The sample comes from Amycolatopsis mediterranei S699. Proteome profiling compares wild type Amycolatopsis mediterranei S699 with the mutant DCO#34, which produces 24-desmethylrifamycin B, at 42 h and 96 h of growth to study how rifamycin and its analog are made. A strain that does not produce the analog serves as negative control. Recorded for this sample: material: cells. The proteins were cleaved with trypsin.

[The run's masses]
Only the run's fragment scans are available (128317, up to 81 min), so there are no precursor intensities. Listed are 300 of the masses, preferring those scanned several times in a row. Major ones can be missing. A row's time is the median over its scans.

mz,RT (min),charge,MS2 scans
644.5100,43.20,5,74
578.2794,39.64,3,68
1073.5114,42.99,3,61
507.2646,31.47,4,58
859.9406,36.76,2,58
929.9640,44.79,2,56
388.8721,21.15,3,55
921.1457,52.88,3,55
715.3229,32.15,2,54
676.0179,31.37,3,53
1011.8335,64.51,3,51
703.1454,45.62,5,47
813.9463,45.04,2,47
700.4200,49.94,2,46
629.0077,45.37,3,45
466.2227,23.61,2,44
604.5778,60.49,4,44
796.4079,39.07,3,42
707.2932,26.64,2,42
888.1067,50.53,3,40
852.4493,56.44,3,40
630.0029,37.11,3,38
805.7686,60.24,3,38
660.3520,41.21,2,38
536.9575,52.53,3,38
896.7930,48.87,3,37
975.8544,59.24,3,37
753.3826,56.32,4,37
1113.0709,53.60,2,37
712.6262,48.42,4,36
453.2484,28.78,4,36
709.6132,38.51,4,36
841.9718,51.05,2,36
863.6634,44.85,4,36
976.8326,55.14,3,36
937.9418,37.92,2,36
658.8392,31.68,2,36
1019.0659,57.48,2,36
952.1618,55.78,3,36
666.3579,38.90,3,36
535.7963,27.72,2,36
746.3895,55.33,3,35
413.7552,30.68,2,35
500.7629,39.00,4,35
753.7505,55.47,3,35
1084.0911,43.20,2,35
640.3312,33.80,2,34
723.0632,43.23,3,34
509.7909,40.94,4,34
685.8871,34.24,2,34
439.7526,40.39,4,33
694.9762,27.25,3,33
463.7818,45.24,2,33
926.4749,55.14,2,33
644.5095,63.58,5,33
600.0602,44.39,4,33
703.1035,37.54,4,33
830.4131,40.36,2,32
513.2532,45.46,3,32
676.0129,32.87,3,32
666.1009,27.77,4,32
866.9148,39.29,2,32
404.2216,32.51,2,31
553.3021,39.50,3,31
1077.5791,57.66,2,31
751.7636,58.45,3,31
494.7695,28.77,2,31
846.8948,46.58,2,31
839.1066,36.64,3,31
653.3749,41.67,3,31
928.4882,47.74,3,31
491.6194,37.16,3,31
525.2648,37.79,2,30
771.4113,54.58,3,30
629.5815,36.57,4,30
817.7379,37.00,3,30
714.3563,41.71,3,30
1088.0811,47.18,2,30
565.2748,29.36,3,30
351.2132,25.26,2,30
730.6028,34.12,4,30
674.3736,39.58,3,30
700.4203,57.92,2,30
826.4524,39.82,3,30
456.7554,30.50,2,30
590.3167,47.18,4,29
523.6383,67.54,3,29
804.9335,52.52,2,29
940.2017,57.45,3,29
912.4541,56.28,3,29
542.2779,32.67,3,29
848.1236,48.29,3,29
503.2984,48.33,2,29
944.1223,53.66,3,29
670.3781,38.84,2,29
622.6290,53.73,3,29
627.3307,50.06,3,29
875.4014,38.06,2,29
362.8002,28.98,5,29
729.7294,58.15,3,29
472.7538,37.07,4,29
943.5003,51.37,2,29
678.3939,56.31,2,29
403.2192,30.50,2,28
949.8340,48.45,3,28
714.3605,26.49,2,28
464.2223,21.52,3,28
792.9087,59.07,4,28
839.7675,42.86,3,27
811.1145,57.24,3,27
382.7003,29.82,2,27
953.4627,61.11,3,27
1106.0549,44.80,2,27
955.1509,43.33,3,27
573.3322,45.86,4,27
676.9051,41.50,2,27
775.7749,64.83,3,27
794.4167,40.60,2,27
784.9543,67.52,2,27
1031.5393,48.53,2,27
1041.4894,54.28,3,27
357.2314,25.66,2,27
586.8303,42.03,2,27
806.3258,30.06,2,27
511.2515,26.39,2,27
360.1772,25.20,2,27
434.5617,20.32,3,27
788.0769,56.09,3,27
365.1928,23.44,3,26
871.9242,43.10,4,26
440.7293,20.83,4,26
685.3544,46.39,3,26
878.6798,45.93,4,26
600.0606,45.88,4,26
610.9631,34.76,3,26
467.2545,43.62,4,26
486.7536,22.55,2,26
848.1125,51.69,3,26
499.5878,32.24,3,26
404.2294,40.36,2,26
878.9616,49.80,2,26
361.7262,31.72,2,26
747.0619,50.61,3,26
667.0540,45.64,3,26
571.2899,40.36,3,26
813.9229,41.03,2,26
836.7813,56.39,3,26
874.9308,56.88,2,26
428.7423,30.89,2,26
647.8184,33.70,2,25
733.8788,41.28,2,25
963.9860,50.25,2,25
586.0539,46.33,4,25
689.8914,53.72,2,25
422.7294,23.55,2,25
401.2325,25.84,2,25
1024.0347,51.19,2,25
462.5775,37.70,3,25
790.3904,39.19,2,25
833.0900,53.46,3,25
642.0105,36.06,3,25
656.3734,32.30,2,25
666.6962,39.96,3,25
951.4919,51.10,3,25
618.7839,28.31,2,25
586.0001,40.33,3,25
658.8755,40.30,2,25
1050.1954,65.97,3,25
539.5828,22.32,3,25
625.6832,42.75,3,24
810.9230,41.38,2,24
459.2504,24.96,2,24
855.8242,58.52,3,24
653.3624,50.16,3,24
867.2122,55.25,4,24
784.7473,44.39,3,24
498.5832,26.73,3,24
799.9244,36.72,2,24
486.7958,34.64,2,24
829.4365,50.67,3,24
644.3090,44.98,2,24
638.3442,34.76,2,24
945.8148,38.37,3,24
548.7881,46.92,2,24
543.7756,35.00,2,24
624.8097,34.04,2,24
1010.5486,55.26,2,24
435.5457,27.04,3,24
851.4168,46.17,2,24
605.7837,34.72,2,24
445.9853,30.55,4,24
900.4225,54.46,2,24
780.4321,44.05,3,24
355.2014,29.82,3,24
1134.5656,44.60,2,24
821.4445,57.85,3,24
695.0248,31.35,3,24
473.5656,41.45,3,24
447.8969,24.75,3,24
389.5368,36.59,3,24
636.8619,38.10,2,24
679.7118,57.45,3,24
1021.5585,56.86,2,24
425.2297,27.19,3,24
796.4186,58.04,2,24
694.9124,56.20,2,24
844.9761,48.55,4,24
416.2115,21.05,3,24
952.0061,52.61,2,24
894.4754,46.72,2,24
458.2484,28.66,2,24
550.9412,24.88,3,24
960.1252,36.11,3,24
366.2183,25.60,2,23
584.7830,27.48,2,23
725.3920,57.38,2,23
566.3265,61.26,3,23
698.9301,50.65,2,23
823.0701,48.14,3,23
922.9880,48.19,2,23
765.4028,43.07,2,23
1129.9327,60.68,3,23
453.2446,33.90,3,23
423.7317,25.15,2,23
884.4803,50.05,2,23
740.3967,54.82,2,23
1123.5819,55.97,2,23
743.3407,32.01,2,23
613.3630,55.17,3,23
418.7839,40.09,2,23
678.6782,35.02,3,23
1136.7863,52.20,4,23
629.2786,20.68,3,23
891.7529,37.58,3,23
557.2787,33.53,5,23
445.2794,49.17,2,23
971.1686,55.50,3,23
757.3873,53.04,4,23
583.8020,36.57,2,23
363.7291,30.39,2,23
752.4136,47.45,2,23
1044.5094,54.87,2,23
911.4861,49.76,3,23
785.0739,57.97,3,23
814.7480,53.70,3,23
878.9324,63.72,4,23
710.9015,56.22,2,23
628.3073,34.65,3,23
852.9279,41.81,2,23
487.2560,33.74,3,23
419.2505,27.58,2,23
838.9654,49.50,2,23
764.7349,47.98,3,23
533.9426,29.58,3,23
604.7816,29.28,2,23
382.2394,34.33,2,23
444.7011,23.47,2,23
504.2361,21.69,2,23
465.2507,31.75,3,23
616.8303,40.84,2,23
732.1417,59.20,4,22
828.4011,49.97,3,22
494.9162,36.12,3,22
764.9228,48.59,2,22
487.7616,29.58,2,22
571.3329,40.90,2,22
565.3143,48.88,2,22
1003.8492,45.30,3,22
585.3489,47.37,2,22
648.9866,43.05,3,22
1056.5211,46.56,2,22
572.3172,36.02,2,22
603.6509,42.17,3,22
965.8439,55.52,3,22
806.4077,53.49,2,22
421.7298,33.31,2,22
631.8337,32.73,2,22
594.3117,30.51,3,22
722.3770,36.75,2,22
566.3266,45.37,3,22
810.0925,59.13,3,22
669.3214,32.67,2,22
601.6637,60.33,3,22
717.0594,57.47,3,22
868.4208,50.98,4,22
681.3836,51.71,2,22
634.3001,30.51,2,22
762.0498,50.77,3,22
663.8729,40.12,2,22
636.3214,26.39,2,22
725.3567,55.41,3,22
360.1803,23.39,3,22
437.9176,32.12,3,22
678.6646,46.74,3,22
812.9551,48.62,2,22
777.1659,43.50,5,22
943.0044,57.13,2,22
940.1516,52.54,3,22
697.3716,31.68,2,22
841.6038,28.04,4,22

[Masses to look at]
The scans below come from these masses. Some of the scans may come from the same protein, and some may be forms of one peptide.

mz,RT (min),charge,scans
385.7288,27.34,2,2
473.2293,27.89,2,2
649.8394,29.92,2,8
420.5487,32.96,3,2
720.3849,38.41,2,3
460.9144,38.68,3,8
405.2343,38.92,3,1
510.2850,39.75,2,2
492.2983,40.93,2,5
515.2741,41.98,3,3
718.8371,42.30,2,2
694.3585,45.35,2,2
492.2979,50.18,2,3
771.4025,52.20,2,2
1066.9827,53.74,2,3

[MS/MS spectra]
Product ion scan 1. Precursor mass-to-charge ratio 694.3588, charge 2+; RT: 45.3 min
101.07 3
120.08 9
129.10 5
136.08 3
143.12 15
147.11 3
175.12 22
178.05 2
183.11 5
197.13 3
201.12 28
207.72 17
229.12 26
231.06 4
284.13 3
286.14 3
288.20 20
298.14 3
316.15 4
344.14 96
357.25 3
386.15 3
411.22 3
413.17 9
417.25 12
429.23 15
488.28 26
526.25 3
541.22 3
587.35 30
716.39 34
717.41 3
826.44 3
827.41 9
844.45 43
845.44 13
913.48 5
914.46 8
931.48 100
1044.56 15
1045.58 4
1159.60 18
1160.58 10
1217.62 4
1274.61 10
Interpreted peaks:
- 175.12: y1 +R
- 288.20: y2 +L
- 417.25: y3 +E
- 488.28: y4 +A
- 587.35: y5 +V
- 716.39: y6 +E
- 844.45: y7 +Q
- 931.48: y8 +S
- 1044.56: y9 +L
- 1159.60: y10 +D
- 1274.61: y11 +D
- 229.12: b2 +LD
- 344.14: b3 +D
- 826.44: y7-H2O
- 913.48: y8-H2O
- 914.46: y8-NH3
- 526.25: b5-H2O
- 201.12: a2
- 316.15: a3
- 231.06: internal DD
- 101.07: Q immonium
Putative peptide: LDDLSQEVAELR, near certain, 99%
Source protein: Uncharacterized protein (RAM_05330, A0A9R0NRX6)

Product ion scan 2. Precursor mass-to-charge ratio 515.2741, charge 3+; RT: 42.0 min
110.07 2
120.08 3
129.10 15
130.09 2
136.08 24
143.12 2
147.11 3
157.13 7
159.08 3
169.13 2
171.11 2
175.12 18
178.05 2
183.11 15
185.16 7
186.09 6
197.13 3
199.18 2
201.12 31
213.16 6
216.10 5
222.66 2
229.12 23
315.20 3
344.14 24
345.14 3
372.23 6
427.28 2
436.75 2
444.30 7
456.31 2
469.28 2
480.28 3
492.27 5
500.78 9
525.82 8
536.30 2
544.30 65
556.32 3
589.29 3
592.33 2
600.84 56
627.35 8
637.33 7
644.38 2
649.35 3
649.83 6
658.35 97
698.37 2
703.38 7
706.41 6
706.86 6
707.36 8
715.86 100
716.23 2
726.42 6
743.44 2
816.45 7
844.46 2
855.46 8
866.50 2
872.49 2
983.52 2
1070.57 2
Relative to scan 1, this peptide measures about 156.10 Da heavier. Recurring here: scan 1's b2, b3 and y1. Shifted by that mass: scan 1's y2 to 444.30 (y3 here), y4 to 644.38 (y5 here), y6 to 872.49 (y7 here).
Interpreted peaks:
- 175.12: y1 +R
- 444.30: y3 +LR
- 222.66: y3++
- 644.38: y5 +AE
- 372.23: y6++ +V
- 872.49: y7 +E
- 436.75: y7++
- 500.78: y8++ +Q
- 544.30: y9++ +S
- 600.84: y10++ +L
- 658.35: y11++ +D
- 715.86: y12++ +D
- 229.12: b2 +LD
- 344.14: b3 +D
- 427.28: y3-NH3
- 556.32: y4-NH3
- 627.35: y5-NH3
- 726.42: y6-NH3
- 855.46: y7-NH3
- 983.52: y8-NH3
- 492.27: y8-NH3++
- 592.33: y10-NH3++
- 649.35: y11-H2O++
- 649.83: y11-NH3++
- 706.86: y12-H2O++
- 201.12: a2
- 143.12: internal VA-CO
- 171.11: internal VA
- 216.10: internal SQ
- 707.36: y12-H2O++ M+1
Putative peptide: LDDLSQEVAELRR, near certain, 99%
Source protein: Uncharacterized protein (RAM_05330, A0A9R0NRX6)

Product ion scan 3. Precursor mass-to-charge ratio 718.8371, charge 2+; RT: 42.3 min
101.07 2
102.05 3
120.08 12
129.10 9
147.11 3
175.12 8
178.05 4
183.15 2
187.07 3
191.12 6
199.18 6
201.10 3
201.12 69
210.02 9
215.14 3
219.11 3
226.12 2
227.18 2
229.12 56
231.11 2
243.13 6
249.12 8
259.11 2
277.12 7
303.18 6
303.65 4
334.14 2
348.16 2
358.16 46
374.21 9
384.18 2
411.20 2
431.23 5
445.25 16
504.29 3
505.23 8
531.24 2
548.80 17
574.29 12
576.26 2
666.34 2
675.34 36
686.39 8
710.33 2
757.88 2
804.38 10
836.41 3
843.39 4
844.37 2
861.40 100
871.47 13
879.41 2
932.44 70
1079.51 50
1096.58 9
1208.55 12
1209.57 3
Interpreted peaks:
- 175.12: y1 +R
- 303.18: y2 +Q
- 374.21: y3 +A
- 445.25: y4 +A
- 574.29: y5 +E
- 675.34: y6 +T
- 804.38: y7 +E
- 861.40: y8 +G
- 932.44: y9 +A
- 1079.51: y10 +F
- 1208.55: y11 +E
- 229.12: b2 +DL
- 358.16: b3 +E
- 505.23: b4 +F
- 576.26: b5 +A
- 843.39: y8-H2O
- 201.12: a2
- 710.33: parent-NH3++
- 187.07: internal GE
- 191.12: internal FA-CO
- 215.14: internal LE-CO
- 219.11: internal FA
- 243.13: internal LE
- 249.12: internal EF-CO
- 259.11: internal EF-H2O
- 277.12: internal EF
- 348.16: internal EFA
- 101.07: Q immonium
- 102.05: E immonium
- 120.08: F immonium
Putative peptide: DLEFAGETEAAQR, near certain, 99%
Source protein: Uncharacterized protein (RAM_05330, A0A9R0NRX6)

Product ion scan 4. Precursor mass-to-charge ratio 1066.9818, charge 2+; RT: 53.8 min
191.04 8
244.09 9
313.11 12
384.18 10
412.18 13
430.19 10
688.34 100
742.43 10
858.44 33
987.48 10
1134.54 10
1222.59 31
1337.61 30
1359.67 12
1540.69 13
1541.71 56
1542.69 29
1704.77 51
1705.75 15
Interpreted peaks:
- 688.34: y5
- 858.44: y7 +GL
- 987.48: y8 +E
- 1134.54: y9 +F
- 1540.69: y13
- 244.09: b3 +GGE
- 430.19: b5 +SV
- 1542.69: b15
- 313.11: b4-H2O
- 412.18: b5-H2O
Putative peptide: GGESVYGFDSFEGLPETWR, very likely, 90%
Source protein: Uncharacterized protein (RAM_05330, A0A9R0NRX6)

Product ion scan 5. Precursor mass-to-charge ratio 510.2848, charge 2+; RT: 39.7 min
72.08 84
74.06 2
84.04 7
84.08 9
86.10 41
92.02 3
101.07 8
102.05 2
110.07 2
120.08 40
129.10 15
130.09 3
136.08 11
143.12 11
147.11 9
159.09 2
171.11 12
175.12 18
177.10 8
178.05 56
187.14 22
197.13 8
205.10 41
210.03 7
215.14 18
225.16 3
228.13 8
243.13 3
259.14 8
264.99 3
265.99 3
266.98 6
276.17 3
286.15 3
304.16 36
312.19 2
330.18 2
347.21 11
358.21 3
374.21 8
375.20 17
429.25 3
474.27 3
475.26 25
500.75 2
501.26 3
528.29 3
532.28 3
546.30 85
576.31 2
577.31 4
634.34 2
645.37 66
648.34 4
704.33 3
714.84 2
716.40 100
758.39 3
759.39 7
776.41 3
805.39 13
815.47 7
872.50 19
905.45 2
Interpreted peaks:
- 175.12: y1 +R
- 374.21: y3 +AQ
- 475.26: y4 +T
- 546.30: y5 +A
- 645.37: y6 +V
- 716.40: y7 +A
- 815.47: y8 +V
- 872.50: y9 +G
- 205.10: b2 +FG
- 304.16: b3 +V
- 375.20: b4 +A
- 474.27: b5 +V
- 528.29: y5-H2O
- 286.15: b3-H2O
- 177.10: a2
- 276.17: a3
- 347.21: a4
- 143.12: internal VA-CO
- 171.11: internal VA
- 228.13: internal GVA
- 72.08: V immonium
- 74.06: T immonium
- 84.04: Q-NH3 immonium
- 101.07: Q immonium
- 120.08: F immonium
Putative peptide: FGVAVATAQR, near certain, 99%
Source protein: GntR family transcriptional regulator (RAM_31645, A0A9R0UBF1)

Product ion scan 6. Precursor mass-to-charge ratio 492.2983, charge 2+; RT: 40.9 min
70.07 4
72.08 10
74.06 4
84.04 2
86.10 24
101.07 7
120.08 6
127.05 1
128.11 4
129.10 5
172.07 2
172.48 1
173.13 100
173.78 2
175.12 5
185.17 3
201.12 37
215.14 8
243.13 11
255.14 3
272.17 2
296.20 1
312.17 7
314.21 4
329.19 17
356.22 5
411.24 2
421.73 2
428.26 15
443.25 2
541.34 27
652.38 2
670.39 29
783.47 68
Interpreted peaks:
- 175.12: y1 +R
- 272.17: y2 +P
- 329.19: y3 +G
- 428.26: y4 +V
- 541.34: y5 +L
- 670.39: y6 +E
- 783.47: y7 +L
- 201.12: b2 +TV
- 314.21: b3 +L
- 443.25: b4 +E
- 255.14: y2-NH3
- 312.17: y3-NH3
- 411.24: y4-NH3
- 652.38: y6-H2O
- 296.20: b3-H2O
- 74.06: a1
- 173.13: a2
- 215.14: internal LE-CO
- 243.13: internal LE
- 356.22: internal LEL
- 70.07: P immonium
- 72.08: V immonium
- 84.04: E-H2O immonium
- 86.10: L/I immonium
Putative peptide: TVLELVGPR, near certain, 99%
Source protein: Uncharacterized protein (RAM_05330, A0A9R0NRX6)

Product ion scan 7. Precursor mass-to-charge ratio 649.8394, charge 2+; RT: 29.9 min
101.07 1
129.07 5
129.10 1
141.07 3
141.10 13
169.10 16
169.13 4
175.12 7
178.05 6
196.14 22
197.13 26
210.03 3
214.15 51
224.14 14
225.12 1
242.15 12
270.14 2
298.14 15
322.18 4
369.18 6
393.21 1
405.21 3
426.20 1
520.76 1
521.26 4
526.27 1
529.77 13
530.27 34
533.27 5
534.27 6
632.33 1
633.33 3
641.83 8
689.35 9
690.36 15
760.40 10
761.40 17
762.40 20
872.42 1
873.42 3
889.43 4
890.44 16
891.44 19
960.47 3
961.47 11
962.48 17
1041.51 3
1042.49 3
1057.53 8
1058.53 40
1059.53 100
Interpreted peaks:
- 175.12: y1 +R
- 405.21: y3 +TE
- 533.27: y4 +Q
- 632.33: y5 +V
- 689.35: y6 +G
- 760.40: y7 +A
- 889.43: y8 +E
- 960.47: y9 +A
- 242.15: b2 +QL
- 224.14: b2-H2O
- 225.12: b2-NH3
- 322.18: b3-NH3
- 393.21: b4-NH3
- 521.26: b5-H2O
- 101.07: a1
- 214.15: a2
- 298.14: internal PAE
- 369.18: internal PAEA
- 426.20: internal PAEAG
Putative peptide: QLPAEAGVQTER, near certain, 99%
Source protein: Uncharacterized protein (RAM_05330, A0A9R0NRX6)

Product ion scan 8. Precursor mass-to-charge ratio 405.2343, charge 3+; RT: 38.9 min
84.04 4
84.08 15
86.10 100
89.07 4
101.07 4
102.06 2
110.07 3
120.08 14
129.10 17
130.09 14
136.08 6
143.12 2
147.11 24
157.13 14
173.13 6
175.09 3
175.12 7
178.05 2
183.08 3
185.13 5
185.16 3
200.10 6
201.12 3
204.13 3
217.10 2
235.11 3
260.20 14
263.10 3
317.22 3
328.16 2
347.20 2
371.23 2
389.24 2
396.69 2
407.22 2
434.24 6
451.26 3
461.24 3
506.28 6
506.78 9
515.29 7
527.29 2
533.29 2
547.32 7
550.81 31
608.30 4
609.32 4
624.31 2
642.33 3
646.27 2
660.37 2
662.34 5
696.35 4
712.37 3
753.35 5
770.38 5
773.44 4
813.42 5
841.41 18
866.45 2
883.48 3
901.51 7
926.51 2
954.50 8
Interpreted peaks:
- 147.11: y1 +K
- 260.20: y2 +I
- 389.24: y3 +E
- 660.37: y5 +RD
- 773.44: y6 +L
- 901.51: y7 +Q
- 451.26: y7++
- 515.29: y8++ +Q
- 550.81: y9++ +A
- 185.13: b2 +IA
- 954.50: b8
- 129.10: y1-H2O
- 130.09: y1-NH3
- 371.23: y3-H2O
- 506.28: y8-H2O++
- 506.78: y8-NH3++
- 157.13: a2
- 200.10: internal AQ
- 328.16: internal AQQ
- 84.04: E-H2O immonium
- 84.08: K-NH3 immonium
- 86.10: L/I immonium
- 101.07: Q immonium
- 102.06: E immonium
Putative peptide: IAQQLRDEIK, near certain, 99%
Source protein: GntR family transcriptional regulator (RAM_31645, A0A9R0UBF1)

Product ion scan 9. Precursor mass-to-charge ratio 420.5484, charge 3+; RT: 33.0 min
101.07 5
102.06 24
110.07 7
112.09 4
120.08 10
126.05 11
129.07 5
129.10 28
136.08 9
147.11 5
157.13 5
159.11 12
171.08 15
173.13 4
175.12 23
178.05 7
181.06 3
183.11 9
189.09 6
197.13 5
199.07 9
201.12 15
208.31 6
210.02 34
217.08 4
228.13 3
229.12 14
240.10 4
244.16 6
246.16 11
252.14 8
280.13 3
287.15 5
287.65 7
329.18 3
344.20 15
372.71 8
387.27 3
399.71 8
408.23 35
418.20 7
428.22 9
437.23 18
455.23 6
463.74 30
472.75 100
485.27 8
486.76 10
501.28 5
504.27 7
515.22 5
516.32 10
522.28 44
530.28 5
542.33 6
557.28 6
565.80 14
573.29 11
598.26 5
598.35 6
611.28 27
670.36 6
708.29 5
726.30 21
Interpreted peaks:
- 246.16: y2 +RA
- 418.20: y4 +GD
- 287.65: y5++ +R
- 344.20: y6++ +L
- 408.23: y7++ +Q
- 472.75: y8++ +E
- 522.28: y9++ +V
- 565.80: y10++ +S
- 217.08: b2 +ES
- 557.28: y5-NH3
- 670.36: y6-NH3
- 399.71: y7-NH3++
- 463.74: y8-H2O++
- 199.07: b2-H2O
- 102.06: a1
- 189.09: a2
- 201.12: internal VE-CO
- 229.12: internal VE
- 101.07: Q immonium
- 112.09: R-NH3 immonium
Putative peptide: ESVEQLRGDRA, near certain, 99%
Source protein: GntR family transcriptional regulator (RAM_31645, A0A9R0UBF1)

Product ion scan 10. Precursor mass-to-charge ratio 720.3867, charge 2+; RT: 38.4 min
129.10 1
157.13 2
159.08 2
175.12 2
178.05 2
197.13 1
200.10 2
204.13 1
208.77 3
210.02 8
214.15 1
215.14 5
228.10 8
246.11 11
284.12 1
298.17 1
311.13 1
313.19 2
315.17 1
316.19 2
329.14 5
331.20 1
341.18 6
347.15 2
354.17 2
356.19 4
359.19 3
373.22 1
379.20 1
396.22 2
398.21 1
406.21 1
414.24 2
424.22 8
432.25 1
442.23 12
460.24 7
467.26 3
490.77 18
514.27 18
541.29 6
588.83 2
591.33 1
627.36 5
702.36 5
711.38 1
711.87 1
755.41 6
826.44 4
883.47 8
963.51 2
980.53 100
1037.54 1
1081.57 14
Interpreted peaks:
- 175.12: y1 +R
- 514.27: y4 +PNQ
- 627.36: y5 +L
- 826.44: y7 +AQ
- 883.47: y8 +G
- 980.53: y9 +P
- 490.77: y9++
- 1081.57: y10 +T
- 541.29: y10++
- 246.11: b3 +SGT
- 359.19: b4 +L
- 460.24: b5 +T
- 963.51: y9-NH3
- 588.83: y11-H2O++
- 228.10: b3-H2O
- 341.18: b4-H2O
- 442.23: b5-H2O
- 331.20: a4
- 432.25: a5
- 711.38: parent-H2O++
- 711.87: parent-NH3++
- 159.08: internal GT
- 197.13: internal TL-H2O
- 200.10: internal AQ
- 215.14: internal TL
- 298.17: internal TLT-H2O
- 313.19: internal AQL
- 316.19: internal TLT
- 354.17: internal PGAQ
- 467.26: internal PGAQL
Putative peptide: SGTLTPGAQLPNQR, near certain, 99%
Source protein: GntR family transcriptional regulator (RAM_31645, A0A9R0UBF1)

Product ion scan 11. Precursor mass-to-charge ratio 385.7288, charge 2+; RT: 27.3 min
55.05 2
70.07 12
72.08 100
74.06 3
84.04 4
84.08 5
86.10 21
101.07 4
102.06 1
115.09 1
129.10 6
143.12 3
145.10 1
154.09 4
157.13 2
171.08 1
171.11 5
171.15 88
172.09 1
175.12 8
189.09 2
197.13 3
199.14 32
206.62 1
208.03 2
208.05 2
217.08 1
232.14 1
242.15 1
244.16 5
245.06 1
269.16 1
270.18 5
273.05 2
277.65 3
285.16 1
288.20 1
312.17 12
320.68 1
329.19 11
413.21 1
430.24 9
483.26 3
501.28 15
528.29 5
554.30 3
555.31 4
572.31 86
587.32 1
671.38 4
Interpreted peaks:
- 175.12: y1 +R
- 232.14: y2 +G
- 329.19: y3 +P
- 430.24: y4 +T
- 501.28: y5 +A
- 572.31: y6 +A
- 671.38: y7 +V
- 199.14: b2 +VV
- 270.18: b3 +A
- 312.17: y3-NH3
- 413.21: y4-NH3
- 206.62: y4-H2O++
- 483.26: y5-H2O
- 554.30: y6-H2O
- 277.65: y6-H2O++
- 171.15: a2
- 143.12: internal VA-CO
- 171.11: internal VA
- 242.15: internal VAA
- 70.07: P immonium
- 72.08: V immonium
- 74.06: T immonium
Putative peptide: VVAATPGR, near certain, 99%
Source protein: GntR family transcriptional regulator (RAM_31645, A0A9R0UBF1)

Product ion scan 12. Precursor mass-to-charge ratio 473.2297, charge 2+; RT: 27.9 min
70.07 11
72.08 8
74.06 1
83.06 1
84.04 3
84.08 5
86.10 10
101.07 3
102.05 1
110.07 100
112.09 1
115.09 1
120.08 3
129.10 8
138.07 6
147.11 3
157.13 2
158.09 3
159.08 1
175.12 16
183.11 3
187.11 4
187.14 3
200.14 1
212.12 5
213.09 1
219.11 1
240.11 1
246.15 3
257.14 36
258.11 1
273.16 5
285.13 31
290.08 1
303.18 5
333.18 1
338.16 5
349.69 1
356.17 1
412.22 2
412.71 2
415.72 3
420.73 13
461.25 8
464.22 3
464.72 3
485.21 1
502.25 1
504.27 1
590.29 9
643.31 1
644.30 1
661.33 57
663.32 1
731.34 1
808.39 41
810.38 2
Interpreted peaks:
- 175.12: y1 +R
- 246.15: y2 +A
- 333.18: y3 +S
- 461.25: y4 +Q
- 590.29: y5 +E
- 661.33: y6 +A
- 808.39: y7 +F
- 285.13: b2 +HF
- 356.17: b3 +A
- 485.21: b4 +E
- 158.09: y1-NH3
- 643.31: y6-H2O
- 644.30: y6-NH3
- 338.16: b3-H2O
- 257.14: a2
- 464.22: parent-H2O++
- 159.08: internal SA
- 219.11: internal FA
- 84.04: E-H2O immonium
- 101.07: Q immonium
- 102.05: E immonium
- 110.07: H immonium
- 112.09: R-NH3 immonium
- 120.08: F immonium
- 464.72: parent-H2O++ M+1
Putative peptide: HFAEQSAR, near certain, 99%
Source protein: Uncharacterized protein (RAM_05330, A0A9R0NRX6)

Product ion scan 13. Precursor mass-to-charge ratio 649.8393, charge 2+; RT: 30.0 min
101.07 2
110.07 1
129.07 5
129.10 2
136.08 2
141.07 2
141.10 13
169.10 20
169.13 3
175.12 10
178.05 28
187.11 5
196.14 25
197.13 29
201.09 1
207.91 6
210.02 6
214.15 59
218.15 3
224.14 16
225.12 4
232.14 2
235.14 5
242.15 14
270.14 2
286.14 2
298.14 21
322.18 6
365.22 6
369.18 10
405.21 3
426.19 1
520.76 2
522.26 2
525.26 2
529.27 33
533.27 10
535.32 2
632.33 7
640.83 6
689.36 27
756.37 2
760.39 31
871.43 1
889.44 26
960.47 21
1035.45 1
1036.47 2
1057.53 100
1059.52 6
The same precursor as scan 7 and at about the same time. The peaks in common include that scan's y1, y3, y4, y5, y6, y7, y8 and y9.
Interpreted peaks:
- 175.12: y1 +R
- 405.21: y3 +TE
- 533.27: y4 +Q
- 632.33: y5 +V
- 689.36: y6 +G
- 760.39: y7 +A
- 889.44: y8 +E
- 960.47: y9 +A
- 1057.53: y10 +P
- 529.27: y10++
- 242.15: b2 +QL
- 871.43: y8-H2O
- 520.76: y10-NH3++
- 224.14: b2-H2O
- 225.12: b2-NH3
- 322.18: b3-NH3
- 522.26: b5-NH3
- 101.07: a1
- 214.15: a2
- 640.83: parent-H2O++
- 129.07: internal AG
- 141.10: internal PA-CO
- 169.10: internal PA
- 201.09: internal AE
- 298.14: internal PAE
- 369.18: internal PAEA
- 426.19: internal PAEAG
- 525.26: internal PAEAGV
Putative peptide: QLPAEAGVQTER, near certain, 99%
Source protein: Uncharacterized protein (RAM_05330, A0A9R0NRX6)

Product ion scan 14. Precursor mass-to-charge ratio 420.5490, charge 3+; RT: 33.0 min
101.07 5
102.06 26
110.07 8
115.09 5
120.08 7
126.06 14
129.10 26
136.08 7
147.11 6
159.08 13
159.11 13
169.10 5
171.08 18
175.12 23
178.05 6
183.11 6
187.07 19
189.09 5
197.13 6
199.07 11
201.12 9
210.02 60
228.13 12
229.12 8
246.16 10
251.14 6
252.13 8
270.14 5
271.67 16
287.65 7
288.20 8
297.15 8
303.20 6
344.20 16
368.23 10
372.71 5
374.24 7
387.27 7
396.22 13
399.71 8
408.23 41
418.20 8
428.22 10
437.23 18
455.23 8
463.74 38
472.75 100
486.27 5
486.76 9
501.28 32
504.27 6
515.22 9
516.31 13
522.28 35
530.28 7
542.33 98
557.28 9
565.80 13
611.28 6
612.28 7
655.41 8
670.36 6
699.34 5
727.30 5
Same precursor as scan 9 and at about the same time. Recurring here: that scan's y2, y4, y5++, y6++, y7++, y8++, y9++ and y10++.
Interpreted peaks:
- 246.16: y2 +RA
- 418.20: y4 +GD
- 287.65: y5++ +R
- 344.20: y6++ +L
- 408.23: y7++ +Q
- 472.75: y8++ +E
- 522.28: y9++ +V
- 565.80: y10++ +S
- 557.28: y5-NH3
- 670.36: y6-NH3
- 399.71: y7-NH3++
- 463.74: y8-H2O++
- 199.07: b2-H2O
- 102.06: a1
- 189.09: a2
- 101.07: Q immonium
Putative peptide: ESVEQLRGDRA, near certain, 99%
Source protein: GntR family transcriptional regulator (RAM_31645, A0A9R0UBF1)
Probable second peptide in the scan: DAIPAAGVK [z=2] - y1 147.11, b2 187.07, y3 303.20, y4 374.24, y6 542.33, y7 655.41

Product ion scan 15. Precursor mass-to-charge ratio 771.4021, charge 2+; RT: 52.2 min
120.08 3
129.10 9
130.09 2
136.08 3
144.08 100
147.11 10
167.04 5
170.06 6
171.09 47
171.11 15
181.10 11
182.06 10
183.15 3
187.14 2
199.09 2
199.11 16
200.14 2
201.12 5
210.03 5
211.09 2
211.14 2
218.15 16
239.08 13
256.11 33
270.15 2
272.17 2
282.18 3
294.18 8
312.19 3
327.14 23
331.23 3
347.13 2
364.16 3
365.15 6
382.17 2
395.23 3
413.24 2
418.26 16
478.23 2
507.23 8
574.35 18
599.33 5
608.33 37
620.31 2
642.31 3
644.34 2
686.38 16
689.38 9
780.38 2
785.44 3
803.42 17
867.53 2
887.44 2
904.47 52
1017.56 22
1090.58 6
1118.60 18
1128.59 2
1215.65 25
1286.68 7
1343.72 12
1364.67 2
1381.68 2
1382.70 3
Interpreted peaks: none
Putative peptide: no peptide assigned

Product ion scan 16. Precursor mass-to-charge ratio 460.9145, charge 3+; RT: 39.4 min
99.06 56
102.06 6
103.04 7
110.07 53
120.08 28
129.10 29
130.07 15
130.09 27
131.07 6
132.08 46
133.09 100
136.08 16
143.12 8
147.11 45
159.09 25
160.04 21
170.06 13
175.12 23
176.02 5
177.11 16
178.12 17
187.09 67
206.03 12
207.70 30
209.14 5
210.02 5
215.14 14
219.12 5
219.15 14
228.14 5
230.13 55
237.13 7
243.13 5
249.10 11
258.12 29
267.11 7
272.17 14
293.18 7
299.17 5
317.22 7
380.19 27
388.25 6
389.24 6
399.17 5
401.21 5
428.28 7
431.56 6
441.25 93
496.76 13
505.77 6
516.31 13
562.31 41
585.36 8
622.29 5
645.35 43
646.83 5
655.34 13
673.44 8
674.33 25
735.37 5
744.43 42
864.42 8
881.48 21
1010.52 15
Interpreted peaks:
- 147.11: y1 +K
- 317.22: y3 +GI
- 388.25: y4 +A
- 516.31: y5 +Q
- 645.35: y6 +E
- 744.43: y7 +V
- 881.48: y8 +H
- 441.25: y8++
- 1010.52: y9 +E
- 505.77: y9++
- 562.31: y10++ +L
- 655.34: y11++ +W
- 258.12: b2 +AW
- 129.10: y1-H2O
- 130.09: y1-NH3
- 496.76: y9-H2O++
- 646.83: y11-NH3++
- 230.13: a2
- 209.14: internal HV-CO
- 215.14: internal LE-CO
- 237.13: internal HV
- 243.13: internal LE
- 249.10: internal EH-H2O
- 267.11: internal EH
- 380.19: internal LEH
- 102.06: E immonium
- 110.07: H immonium
- 159.09: W immonium
Putative peptide: AWLEHVEQAGIK, near certain, 99%
Source protein: Uncharacterized protein (RAM_05330, A0A9R0NRX6)

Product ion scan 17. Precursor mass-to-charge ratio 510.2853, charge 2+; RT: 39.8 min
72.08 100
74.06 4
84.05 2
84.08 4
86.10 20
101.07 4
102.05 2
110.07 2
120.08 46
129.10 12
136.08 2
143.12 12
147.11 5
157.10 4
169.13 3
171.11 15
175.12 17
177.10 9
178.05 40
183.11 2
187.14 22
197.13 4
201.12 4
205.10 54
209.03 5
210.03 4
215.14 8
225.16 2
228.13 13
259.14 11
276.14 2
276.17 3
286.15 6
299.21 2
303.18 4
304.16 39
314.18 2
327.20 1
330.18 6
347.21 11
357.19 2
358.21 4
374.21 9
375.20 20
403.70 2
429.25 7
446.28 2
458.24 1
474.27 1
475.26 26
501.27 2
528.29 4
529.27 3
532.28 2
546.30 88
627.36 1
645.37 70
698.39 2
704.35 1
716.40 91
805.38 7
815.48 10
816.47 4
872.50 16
Same precursor as scan 5 and at about the same time. Shared peaks include that scan's b5, y1, y3, y4, y5, y6, y7 and y9.
Interpreted peaks:
- 175.12: y1 +R
- 303.18: y2 +Q
- 374.21: y3 +A
- 475.26: y4 +T
- 546.30: y5 +A
- 645.37: y6 +V
- 716.40: y7 +A
- 872.50: y9 +GV
- 205.10: b2 +FG
- 304.16: b3 +V
- 375.20: b4 +A
- 474.27: b5 +V
- 458.24: y4-NH3
- 528.29: y5-H2O
- 529.27: y5-NH3
- 627.36: y6-H2O
- 314.18: y6-H2O++
- 698.39: y7-H2O
- 286.15: b3-H2O
- 177.10: a2
- 276.17: a3
- 347.21: a4
- 446.28: a5
- 129.10: internal GV-CO
- 143.12: internal VA-CO
- 157.10: internal GV
- 171.11: internal VA
- 228.13: internal GVA
- 327.20: internal GVAV
- 72.08: V immonium
- 74.06: T immonium
- 84.05: Q-NH3 immonium
- 101.07: Q immonium
- 120.08: F immonium
Putative peptide: FGVAVATAQR, near certain, 99%
Source protein: GntR family transcriptional regulator (RAM_31645, A0A9R0UBF1)

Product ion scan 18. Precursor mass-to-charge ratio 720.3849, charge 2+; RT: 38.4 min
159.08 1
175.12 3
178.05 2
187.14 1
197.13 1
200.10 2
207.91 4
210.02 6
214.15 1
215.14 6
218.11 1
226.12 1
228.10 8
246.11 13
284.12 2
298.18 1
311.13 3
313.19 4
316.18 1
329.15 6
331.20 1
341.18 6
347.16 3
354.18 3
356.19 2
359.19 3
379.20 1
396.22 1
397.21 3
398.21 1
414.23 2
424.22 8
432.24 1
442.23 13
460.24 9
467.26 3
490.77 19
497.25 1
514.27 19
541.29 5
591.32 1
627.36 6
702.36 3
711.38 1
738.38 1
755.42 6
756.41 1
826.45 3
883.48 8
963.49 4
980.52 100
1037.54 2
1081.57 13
The same precursor as scan 10 and at about the same time. Shared peaks include scan 10's y4, y5, y7, y8, y9, y9++, y10 and y10++.
Interpreted peaks:
- 175.12: y1 +R
- 514.27: y4 +PNQ
- 627.36: y5 +L
- 755.42: y6 +Q
- 826.45: y7 +A
- 883.48: y8 +G
- 980.52: y9 +P
- 490.77: y9++
- 1081.57: y10 +T
- 541.29: y10++
- 246.11: b3 +SGT
- 359.19: b4 +L
- 460.24: b5 +T
- 497.25: y4-NH3
- 738.38: y6-NH3
- 963.49: y9-NH3
- 228.10: b3-H2O
- 341.18: b4-H2O
- 442.23: b5-H2O
- 218.11: a3
- 331.20: a4
- 432.24: a5
- 711.38: parent-H2O++
- 159.08: internal GT
- 187.14: internal TL-CO
- 197.13: internal TL-H2O
- 200.10: internal AQ
- 215.14: internal TL
- 226.12: internal PGA
- 298.18: internal TLT-H2O
- 313.19: internal AQL
- 316.18: internal TLT
- 354.18: internal PGAQ
- 467.26: internal PGAQL
Putative peptide: SGTLTPGAQLPNQR, near certain, 99%
Source protein: GntR family transcriptional regulator (RAM_31645, A0A9R0UBF1)

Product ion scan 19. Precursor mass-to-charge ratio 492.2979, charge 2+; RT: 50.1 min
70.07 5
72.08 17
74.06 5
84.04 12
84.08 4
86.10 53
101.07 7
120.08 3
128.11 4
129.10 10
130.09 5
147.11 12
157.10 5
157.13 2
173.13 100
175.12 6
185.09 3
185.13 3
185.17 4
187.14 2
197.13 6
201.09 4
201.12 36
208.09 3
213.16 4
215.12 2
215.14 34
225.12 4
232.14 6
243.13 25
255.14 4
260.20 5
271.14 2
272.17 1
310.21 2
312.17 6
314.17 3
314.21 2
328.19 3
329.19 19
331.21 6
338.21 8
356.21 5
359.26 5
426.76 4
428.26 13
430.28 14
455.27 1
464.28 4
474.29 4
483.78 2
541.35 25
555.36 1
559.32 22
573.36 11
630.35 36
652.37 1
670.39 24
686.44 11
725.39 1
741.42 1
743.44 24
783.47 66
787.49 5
The same precursor as scan 6, but 9 min later. Shared peaks include that scan's b3, y1, y2, y3, y4, y5, y6 and y7.
Interpreted peaks:
- 175.12: y1 +R
- 272.17: y2 +P
- 329.19: y3 +G
- 428.26: y4 +V
- 541.35: y5 +L
- 670.39: y6 +E
- 783.47: y7 +L
- 201.12: b2 +TV
- 314.21: b3 +L
- 255.14: y2-NH3
- 312.17: y3-NH3
- 652.37: y6-H2O
- 74.06: a1
- 173.13: a2
- 483.78: parent-NH3++
- 129.10: internal VG-CO
- 157.10: internal VG
- 185.17: internal VL-CO
- 213.16: internal VL
- 70.07: P immonium
- 72.08: V immonium
- 84.04: E-H2O immonium
- 86.10: L/I immonium
Putative peptide: TVLELVGPR, near certain, 99%
Source protein: Uncharacterized protein (RAM_05330, A0A9R0NRX6)
Probable second peptide in the scan: ELLAEVVGR [z=2] - y2 232.14, b2 243.13, y3 331.21, y4 430.28, y5 559.32, y6 630.35, y7 743.44

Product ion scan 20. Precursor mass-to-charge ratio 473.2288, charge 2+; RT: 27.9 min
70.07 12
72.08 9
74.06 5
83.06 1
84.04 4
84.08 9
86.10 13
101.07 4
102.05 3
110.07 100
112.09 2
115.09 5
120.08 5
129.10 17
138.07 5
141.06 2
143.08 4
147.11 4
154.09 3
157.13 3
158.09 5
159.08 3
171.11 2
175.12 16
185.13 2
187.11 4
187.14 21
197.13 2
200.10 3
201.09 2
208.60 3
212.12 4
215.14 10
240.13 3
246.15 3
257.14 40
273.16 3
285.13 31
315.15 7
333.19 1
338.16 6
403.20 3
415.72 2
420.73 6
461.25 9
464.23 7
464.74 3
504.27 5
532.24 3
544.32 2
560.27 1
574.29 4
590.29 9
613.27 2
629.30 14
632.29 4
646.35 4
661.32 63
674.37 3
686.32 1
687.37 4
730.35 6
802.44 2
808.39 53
Same precursor as scan 12 and at about the same time. Shared peaks include scan 12's b2, y1, y2, y3, y4, y5, y6 and y7.
Interpreted peaks:
- 175.12: y1 +R
- 246.15: y2 +A
- 333.19: y3 +S
- 461.25: y4 +Q
- 590.29: y5 +E
- 661.32: y6 +A
- 808.39: y7 +F
- 285.13: b2 +HF
- 613.27: b5 +AEQ
- 158.09: y1-NH3
- 338.16: b3-H2O
- 257.14: a2
- 464.23: parent-H2O++
- 141.06: internal SA-H2O
- 159.08: internal SA
- 201.09: internal AE
- 84.04: E-H2O immonium
- 101.07: Q immonium
- 102.05: E immonium
- 110.07: H immonium
- 112.09: R-NH3 immonium
- 120.08: F immonium
Putative peptide: HFAEQSAR, near certain, 99%
Source protein: Uncharacterized protein (RAM_05330, A0A9R0NRX6)

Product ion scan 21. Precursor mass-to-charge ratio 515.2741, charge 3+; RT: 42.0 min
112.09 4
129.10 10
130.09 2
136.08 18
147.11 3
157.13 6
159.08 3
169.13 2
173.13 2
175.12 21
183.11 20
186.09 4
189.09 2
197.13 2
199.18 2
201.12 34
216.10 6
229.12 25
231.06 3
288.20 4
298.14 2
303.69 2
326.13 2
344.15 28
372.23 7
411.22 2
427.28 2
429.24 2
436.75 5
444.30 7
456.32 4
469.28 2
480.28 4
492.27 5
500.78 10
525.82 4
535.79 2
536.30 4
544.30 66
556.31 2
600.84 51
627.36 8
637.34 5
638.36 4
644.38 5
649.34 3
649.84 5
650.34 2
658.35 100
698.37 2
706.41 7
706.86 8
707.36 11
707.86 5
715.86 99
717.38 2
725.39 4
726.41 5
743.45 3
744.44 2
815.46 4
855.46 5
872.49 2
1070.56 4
Same precursor as scan 2 and at about the same time. The peaks in common include scan 2's y6++, y7, y7++, y8++, y9++, y10++, y11++ and y12++.
Interpreted peaks:
- 175.12: y1 +R
- 444.30: y3 +LR
- 644.38: y5 +AE
- 743.45: y6 +V
- 372.23: y6++
- 872.49: y7 +E
- 436.75: y7++
- 500.78: y8++ +Q
- 544.30: y9++ +S
- 600.84: y10++ +L
- 658.35: y11++ +D
- 715.86: y12++ +D
- 229.12: b2 +LD
- 344.15: b3 +D
- 427.28: y3-NH3
- 556.31: y4-NH3
- 627.36: y5-NH3
- 855.46: y7-NH3
- 492.27: y8-NH3++
- 1070.56: y9-NH3
- 535.79: y9-NH3++
- 649.34: y11-H2O++
- 649.84: y11-NH3++
- 706.86: y12-H2O++
- 326.13: b3-H2O
- 201.12: a2
- 216.10: internal SQ
- 231.06: internal DD
- 112.09: R-NH3 immonium
- 707.36: y12-H2O++ M+1
Putative peptide: LDDLSQEVAELRR, near certain, 99%
Source protein: Uncharacterized protein (RAM_05330, A0A9R0NRX6)

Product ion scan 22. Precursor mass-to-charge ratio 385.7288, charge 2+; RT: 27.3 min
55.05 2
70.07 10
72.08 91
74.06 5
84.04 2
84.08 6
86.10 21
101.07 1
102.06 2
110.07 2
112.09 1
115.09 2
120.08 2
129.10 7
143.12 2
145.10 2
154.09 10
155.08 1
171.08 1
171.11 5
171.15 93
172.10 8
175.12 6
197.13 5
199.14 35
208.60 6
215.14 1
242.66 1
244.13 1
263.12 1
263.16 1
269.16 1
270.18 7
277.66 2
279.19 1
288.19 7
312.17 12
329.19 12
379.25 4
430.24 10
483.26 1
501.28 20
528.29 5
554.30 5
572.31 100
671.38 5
The same precursor as scan 11 and at about the same time. Shared peaks include scan 11's b2, b3, y1, y3, y4, y5, y6 and y7.
Interpreted peaks:
- 175.12: y1 +R
- 329.19: y3 +PG
- 430.24: y4 +T
- 501.28: y5 +A
- 572.31: y6 +A
- 671.38: y7 +V
- 199.14: b2 +VV
- 270.18: b3 +A
- 312.17: y3-NH3
- 483.26: y5-H2O
- 554.30: y6-H2O
- 277.66: y6-H2O++
- 171.15: a2
- 143.12: internal VA-CO
- 155.08: internal PG
- 171.11: internal VA
- 244.13: internal AAT
- 70.07: P immonium
- 72.08: V immonium
- 74.06: T immonium
- 112.09: R-NH3 immonium
Putative peptide: VVAATPGR, near certain, 99%
Source protein: GntR family transcriptional regulator (RAM_31645, A0A9R0UBF1)

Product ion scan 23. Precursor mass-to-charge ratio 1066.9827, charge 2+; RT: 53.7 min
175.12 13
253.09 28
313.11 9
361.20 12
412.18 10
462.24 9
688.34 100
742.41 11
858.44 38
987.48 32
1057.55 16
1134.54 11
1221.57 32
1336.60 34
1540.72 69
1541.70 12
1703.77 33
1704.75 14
Same precursor as scan 4 and at about the same time. Shared peaks include that scan's y5, y7, y8, y9 and y13.
Interpreted peaks:
- 175.12: y1 +R
- 361.20: y2 +W
- 462.24: y3 +T
- 688.34: y5 +PE
- 858.44: y7 +GL
- 987.48: y8 +E
- 1134.54: y9 +F
- 1221.57: y10 +S
- 1336.60: y11 +D
- 1540.72: y13 +GF
- 1703.77: y14 +Y
- 313.11: b4-H2O
- 412.18: b5-H2O
Putative peptide: GGESVYGFDSFEGLPETWR, near certain, 99%
Source protein: Uncharacterized protein (RAM_05330, A0A9R0NRX6)

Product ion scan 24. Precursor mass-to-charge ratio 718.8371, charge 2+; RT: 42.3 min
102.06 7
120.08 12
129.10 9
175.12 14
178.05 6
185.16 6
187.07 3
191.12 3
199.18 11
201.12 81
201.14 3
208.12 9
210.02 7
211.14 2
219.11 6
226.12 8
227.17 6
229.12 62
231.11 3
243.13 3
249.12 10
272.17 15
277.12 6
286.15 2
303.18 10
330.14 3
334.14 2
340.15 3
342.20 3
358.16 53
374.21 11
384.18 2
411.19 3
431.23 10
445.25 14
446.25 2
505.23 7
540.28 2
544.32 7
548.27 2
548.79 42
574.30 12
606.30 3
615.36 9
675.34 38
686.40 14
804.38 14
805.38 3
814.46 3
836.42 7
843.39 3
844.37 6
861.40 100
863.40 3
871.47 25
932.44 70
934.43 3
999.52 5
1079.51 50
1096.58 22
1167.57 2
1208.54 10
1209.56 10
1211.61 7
The same precursor as scan 3 and at about the same time. Shared peaks include scan 3's y4, y5, y6, y7, y8, y9, y10 and y11.
Interpreted peaks:
- 175.12: y1 +R
- 303.18: y2 +Q
- 374.21: y3 +A
- 445.25: y4 +A
- 574.30: y5 +E
- 675.34: y6 +T
- 804.38: y7 +E
- 861.40: y8 +G
- 932.44: y9 +A
- 1079.51: y10 +F
- 1208.54: y11 +E
- 229.12: b2 +DL
- 358.16: b3 +E
- 505.23: b4 +F
- 286.15: y2-NH3
- 843.39: y8-H2O
- 340.15: b3-H2O
- 201.12: a2
- 187.07: internal GE
- 191.12: internal FA-CO
- 219.11: internal FA
- 243.13: internal LE
- 249.12: internal EF-CO
- 277.12: internal EF
- 102.06: E immonium
- 120.08: F immonium
Putative peptide: DLEFAGETEAAQR, near certain, 99%
Source protein: Uncharacterized protein (RAM_05330, A0A9R0NRX6)

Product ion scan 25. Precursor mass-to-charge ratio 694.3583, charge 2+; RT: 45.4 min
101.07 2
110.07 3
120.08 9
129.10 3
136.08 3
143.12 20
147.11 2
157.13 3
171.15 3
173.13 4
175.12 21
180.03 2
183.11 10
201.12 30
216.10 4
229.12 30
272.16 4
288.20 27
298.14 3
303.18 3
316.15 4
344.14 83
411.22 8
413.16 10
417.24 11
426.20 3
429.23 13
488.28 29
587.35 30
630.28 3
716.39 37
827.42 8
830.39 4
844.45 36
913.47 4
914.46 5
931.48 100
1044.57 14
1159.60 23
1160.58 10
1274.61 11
The same precursor as scan 1 and at about the same time. Recurring here: that scan's y4, y5, y6, y7, y8, y9, y10 and y11.
Interpreted peaks:
- 175.12: y1 +R
- 288.20: y2 +L
- 417.24: y3 +E
- 488.28: y4 +A
- 587.35: y5 +V
- 716.39: y6 +E
- 844.45: y7 +Q
- 931.48: y8 +S
- 1044.57: y9 +L
- 1159.60: y10 +D
- 1274.61: y11 +D
- 229.12: b2 +LD
- 344.14: b3 +D
- 827.42: y7-NH3
- 913.47: y8-H2O
- 914.46: y8-NH3
- 201.12: a2
- 316.15: a3
- 216.10: internal SQ
- 101.07: Q immonium
Putative peptide: LDDLSQEVAELR, near certain, 99%
Source protein: Uncharacterized protein (RAM_05330, A0A9R0NRX6)

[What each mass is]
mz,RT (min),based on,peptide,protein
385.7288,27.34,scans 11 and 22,VVAATPGR,GntR family transcriptional regulator (A0A9R0UBF1)
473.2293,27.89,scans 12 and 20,HFAEQSAR,Uncharacterized protein (A0A9R0NRX6)
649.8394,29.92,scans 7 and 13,QLPAEAGVQTER,Uncharacterized protein (A0A9R0NRX6)
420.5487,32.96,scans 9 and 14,ESVEQLRGDRA,GntR family transcriptional regulator (A0A9R0UBF1)
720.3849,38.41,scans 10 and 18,SGTLTPGAQLPNQR,GntR family transcriptional regulator (A0A9R0UBF1)
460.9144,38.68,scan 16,AWLEHVEQAGIK,Uncharacterized protein (A0A9R0NRX6)
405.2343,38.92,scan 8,IAQQLRDEIK,GntR family transcriptional regulator (A0A9R0UBF1)
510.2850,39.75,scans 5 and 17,FGVAVATAQR,GntR family transcriptional regulator (A0A9R0UBF1)
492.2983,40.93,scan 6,TVLELVGPR,Uncharacterized protein (A0A9R0NRX6)
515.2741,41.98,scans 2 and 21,LDDLSQEVAELRR,Uncharacterized protein (A0A9R0NRX6)
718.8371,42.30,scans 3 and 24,DLEFAGETEAAQR,Uncharacterized protein (A0A9R0NRX6)
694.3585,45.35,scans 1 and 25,LDDLSQEVAELR,Uncharacterized protein (A0A9R0NRX6)
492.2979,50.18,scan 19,TVLELVGPR,Uncharacterized protein (A0A9R0NRX6)
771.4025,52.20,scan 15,unassigned,-
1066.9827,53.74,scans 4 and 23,GGESVYGFDSFEGLPETWR,Uncharacterized protein (A0A9R0NRX6)

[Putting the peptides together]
- Scans 1, 2, 3, 4, 6, 7, 12, 13, 16, 19, 20, 21, 23, 24 and 25: 8 peptides of Uncharacterized protein (RAM_05330, A0A9R0NRX6). These scans cover residues 33-65, 84-96, 150-168, 224-232 and 257-268 of its 287 residues.
- Scans 5, 8, 9, 10, 11, 14, 17, 18 and 22: 5 peptides of GntR family transcriptional regulator (RAM_31645, A0A9R0UBF1). These scans cover residues 16-39, 45-54, 74-81 and 105-115 of its 115 residues.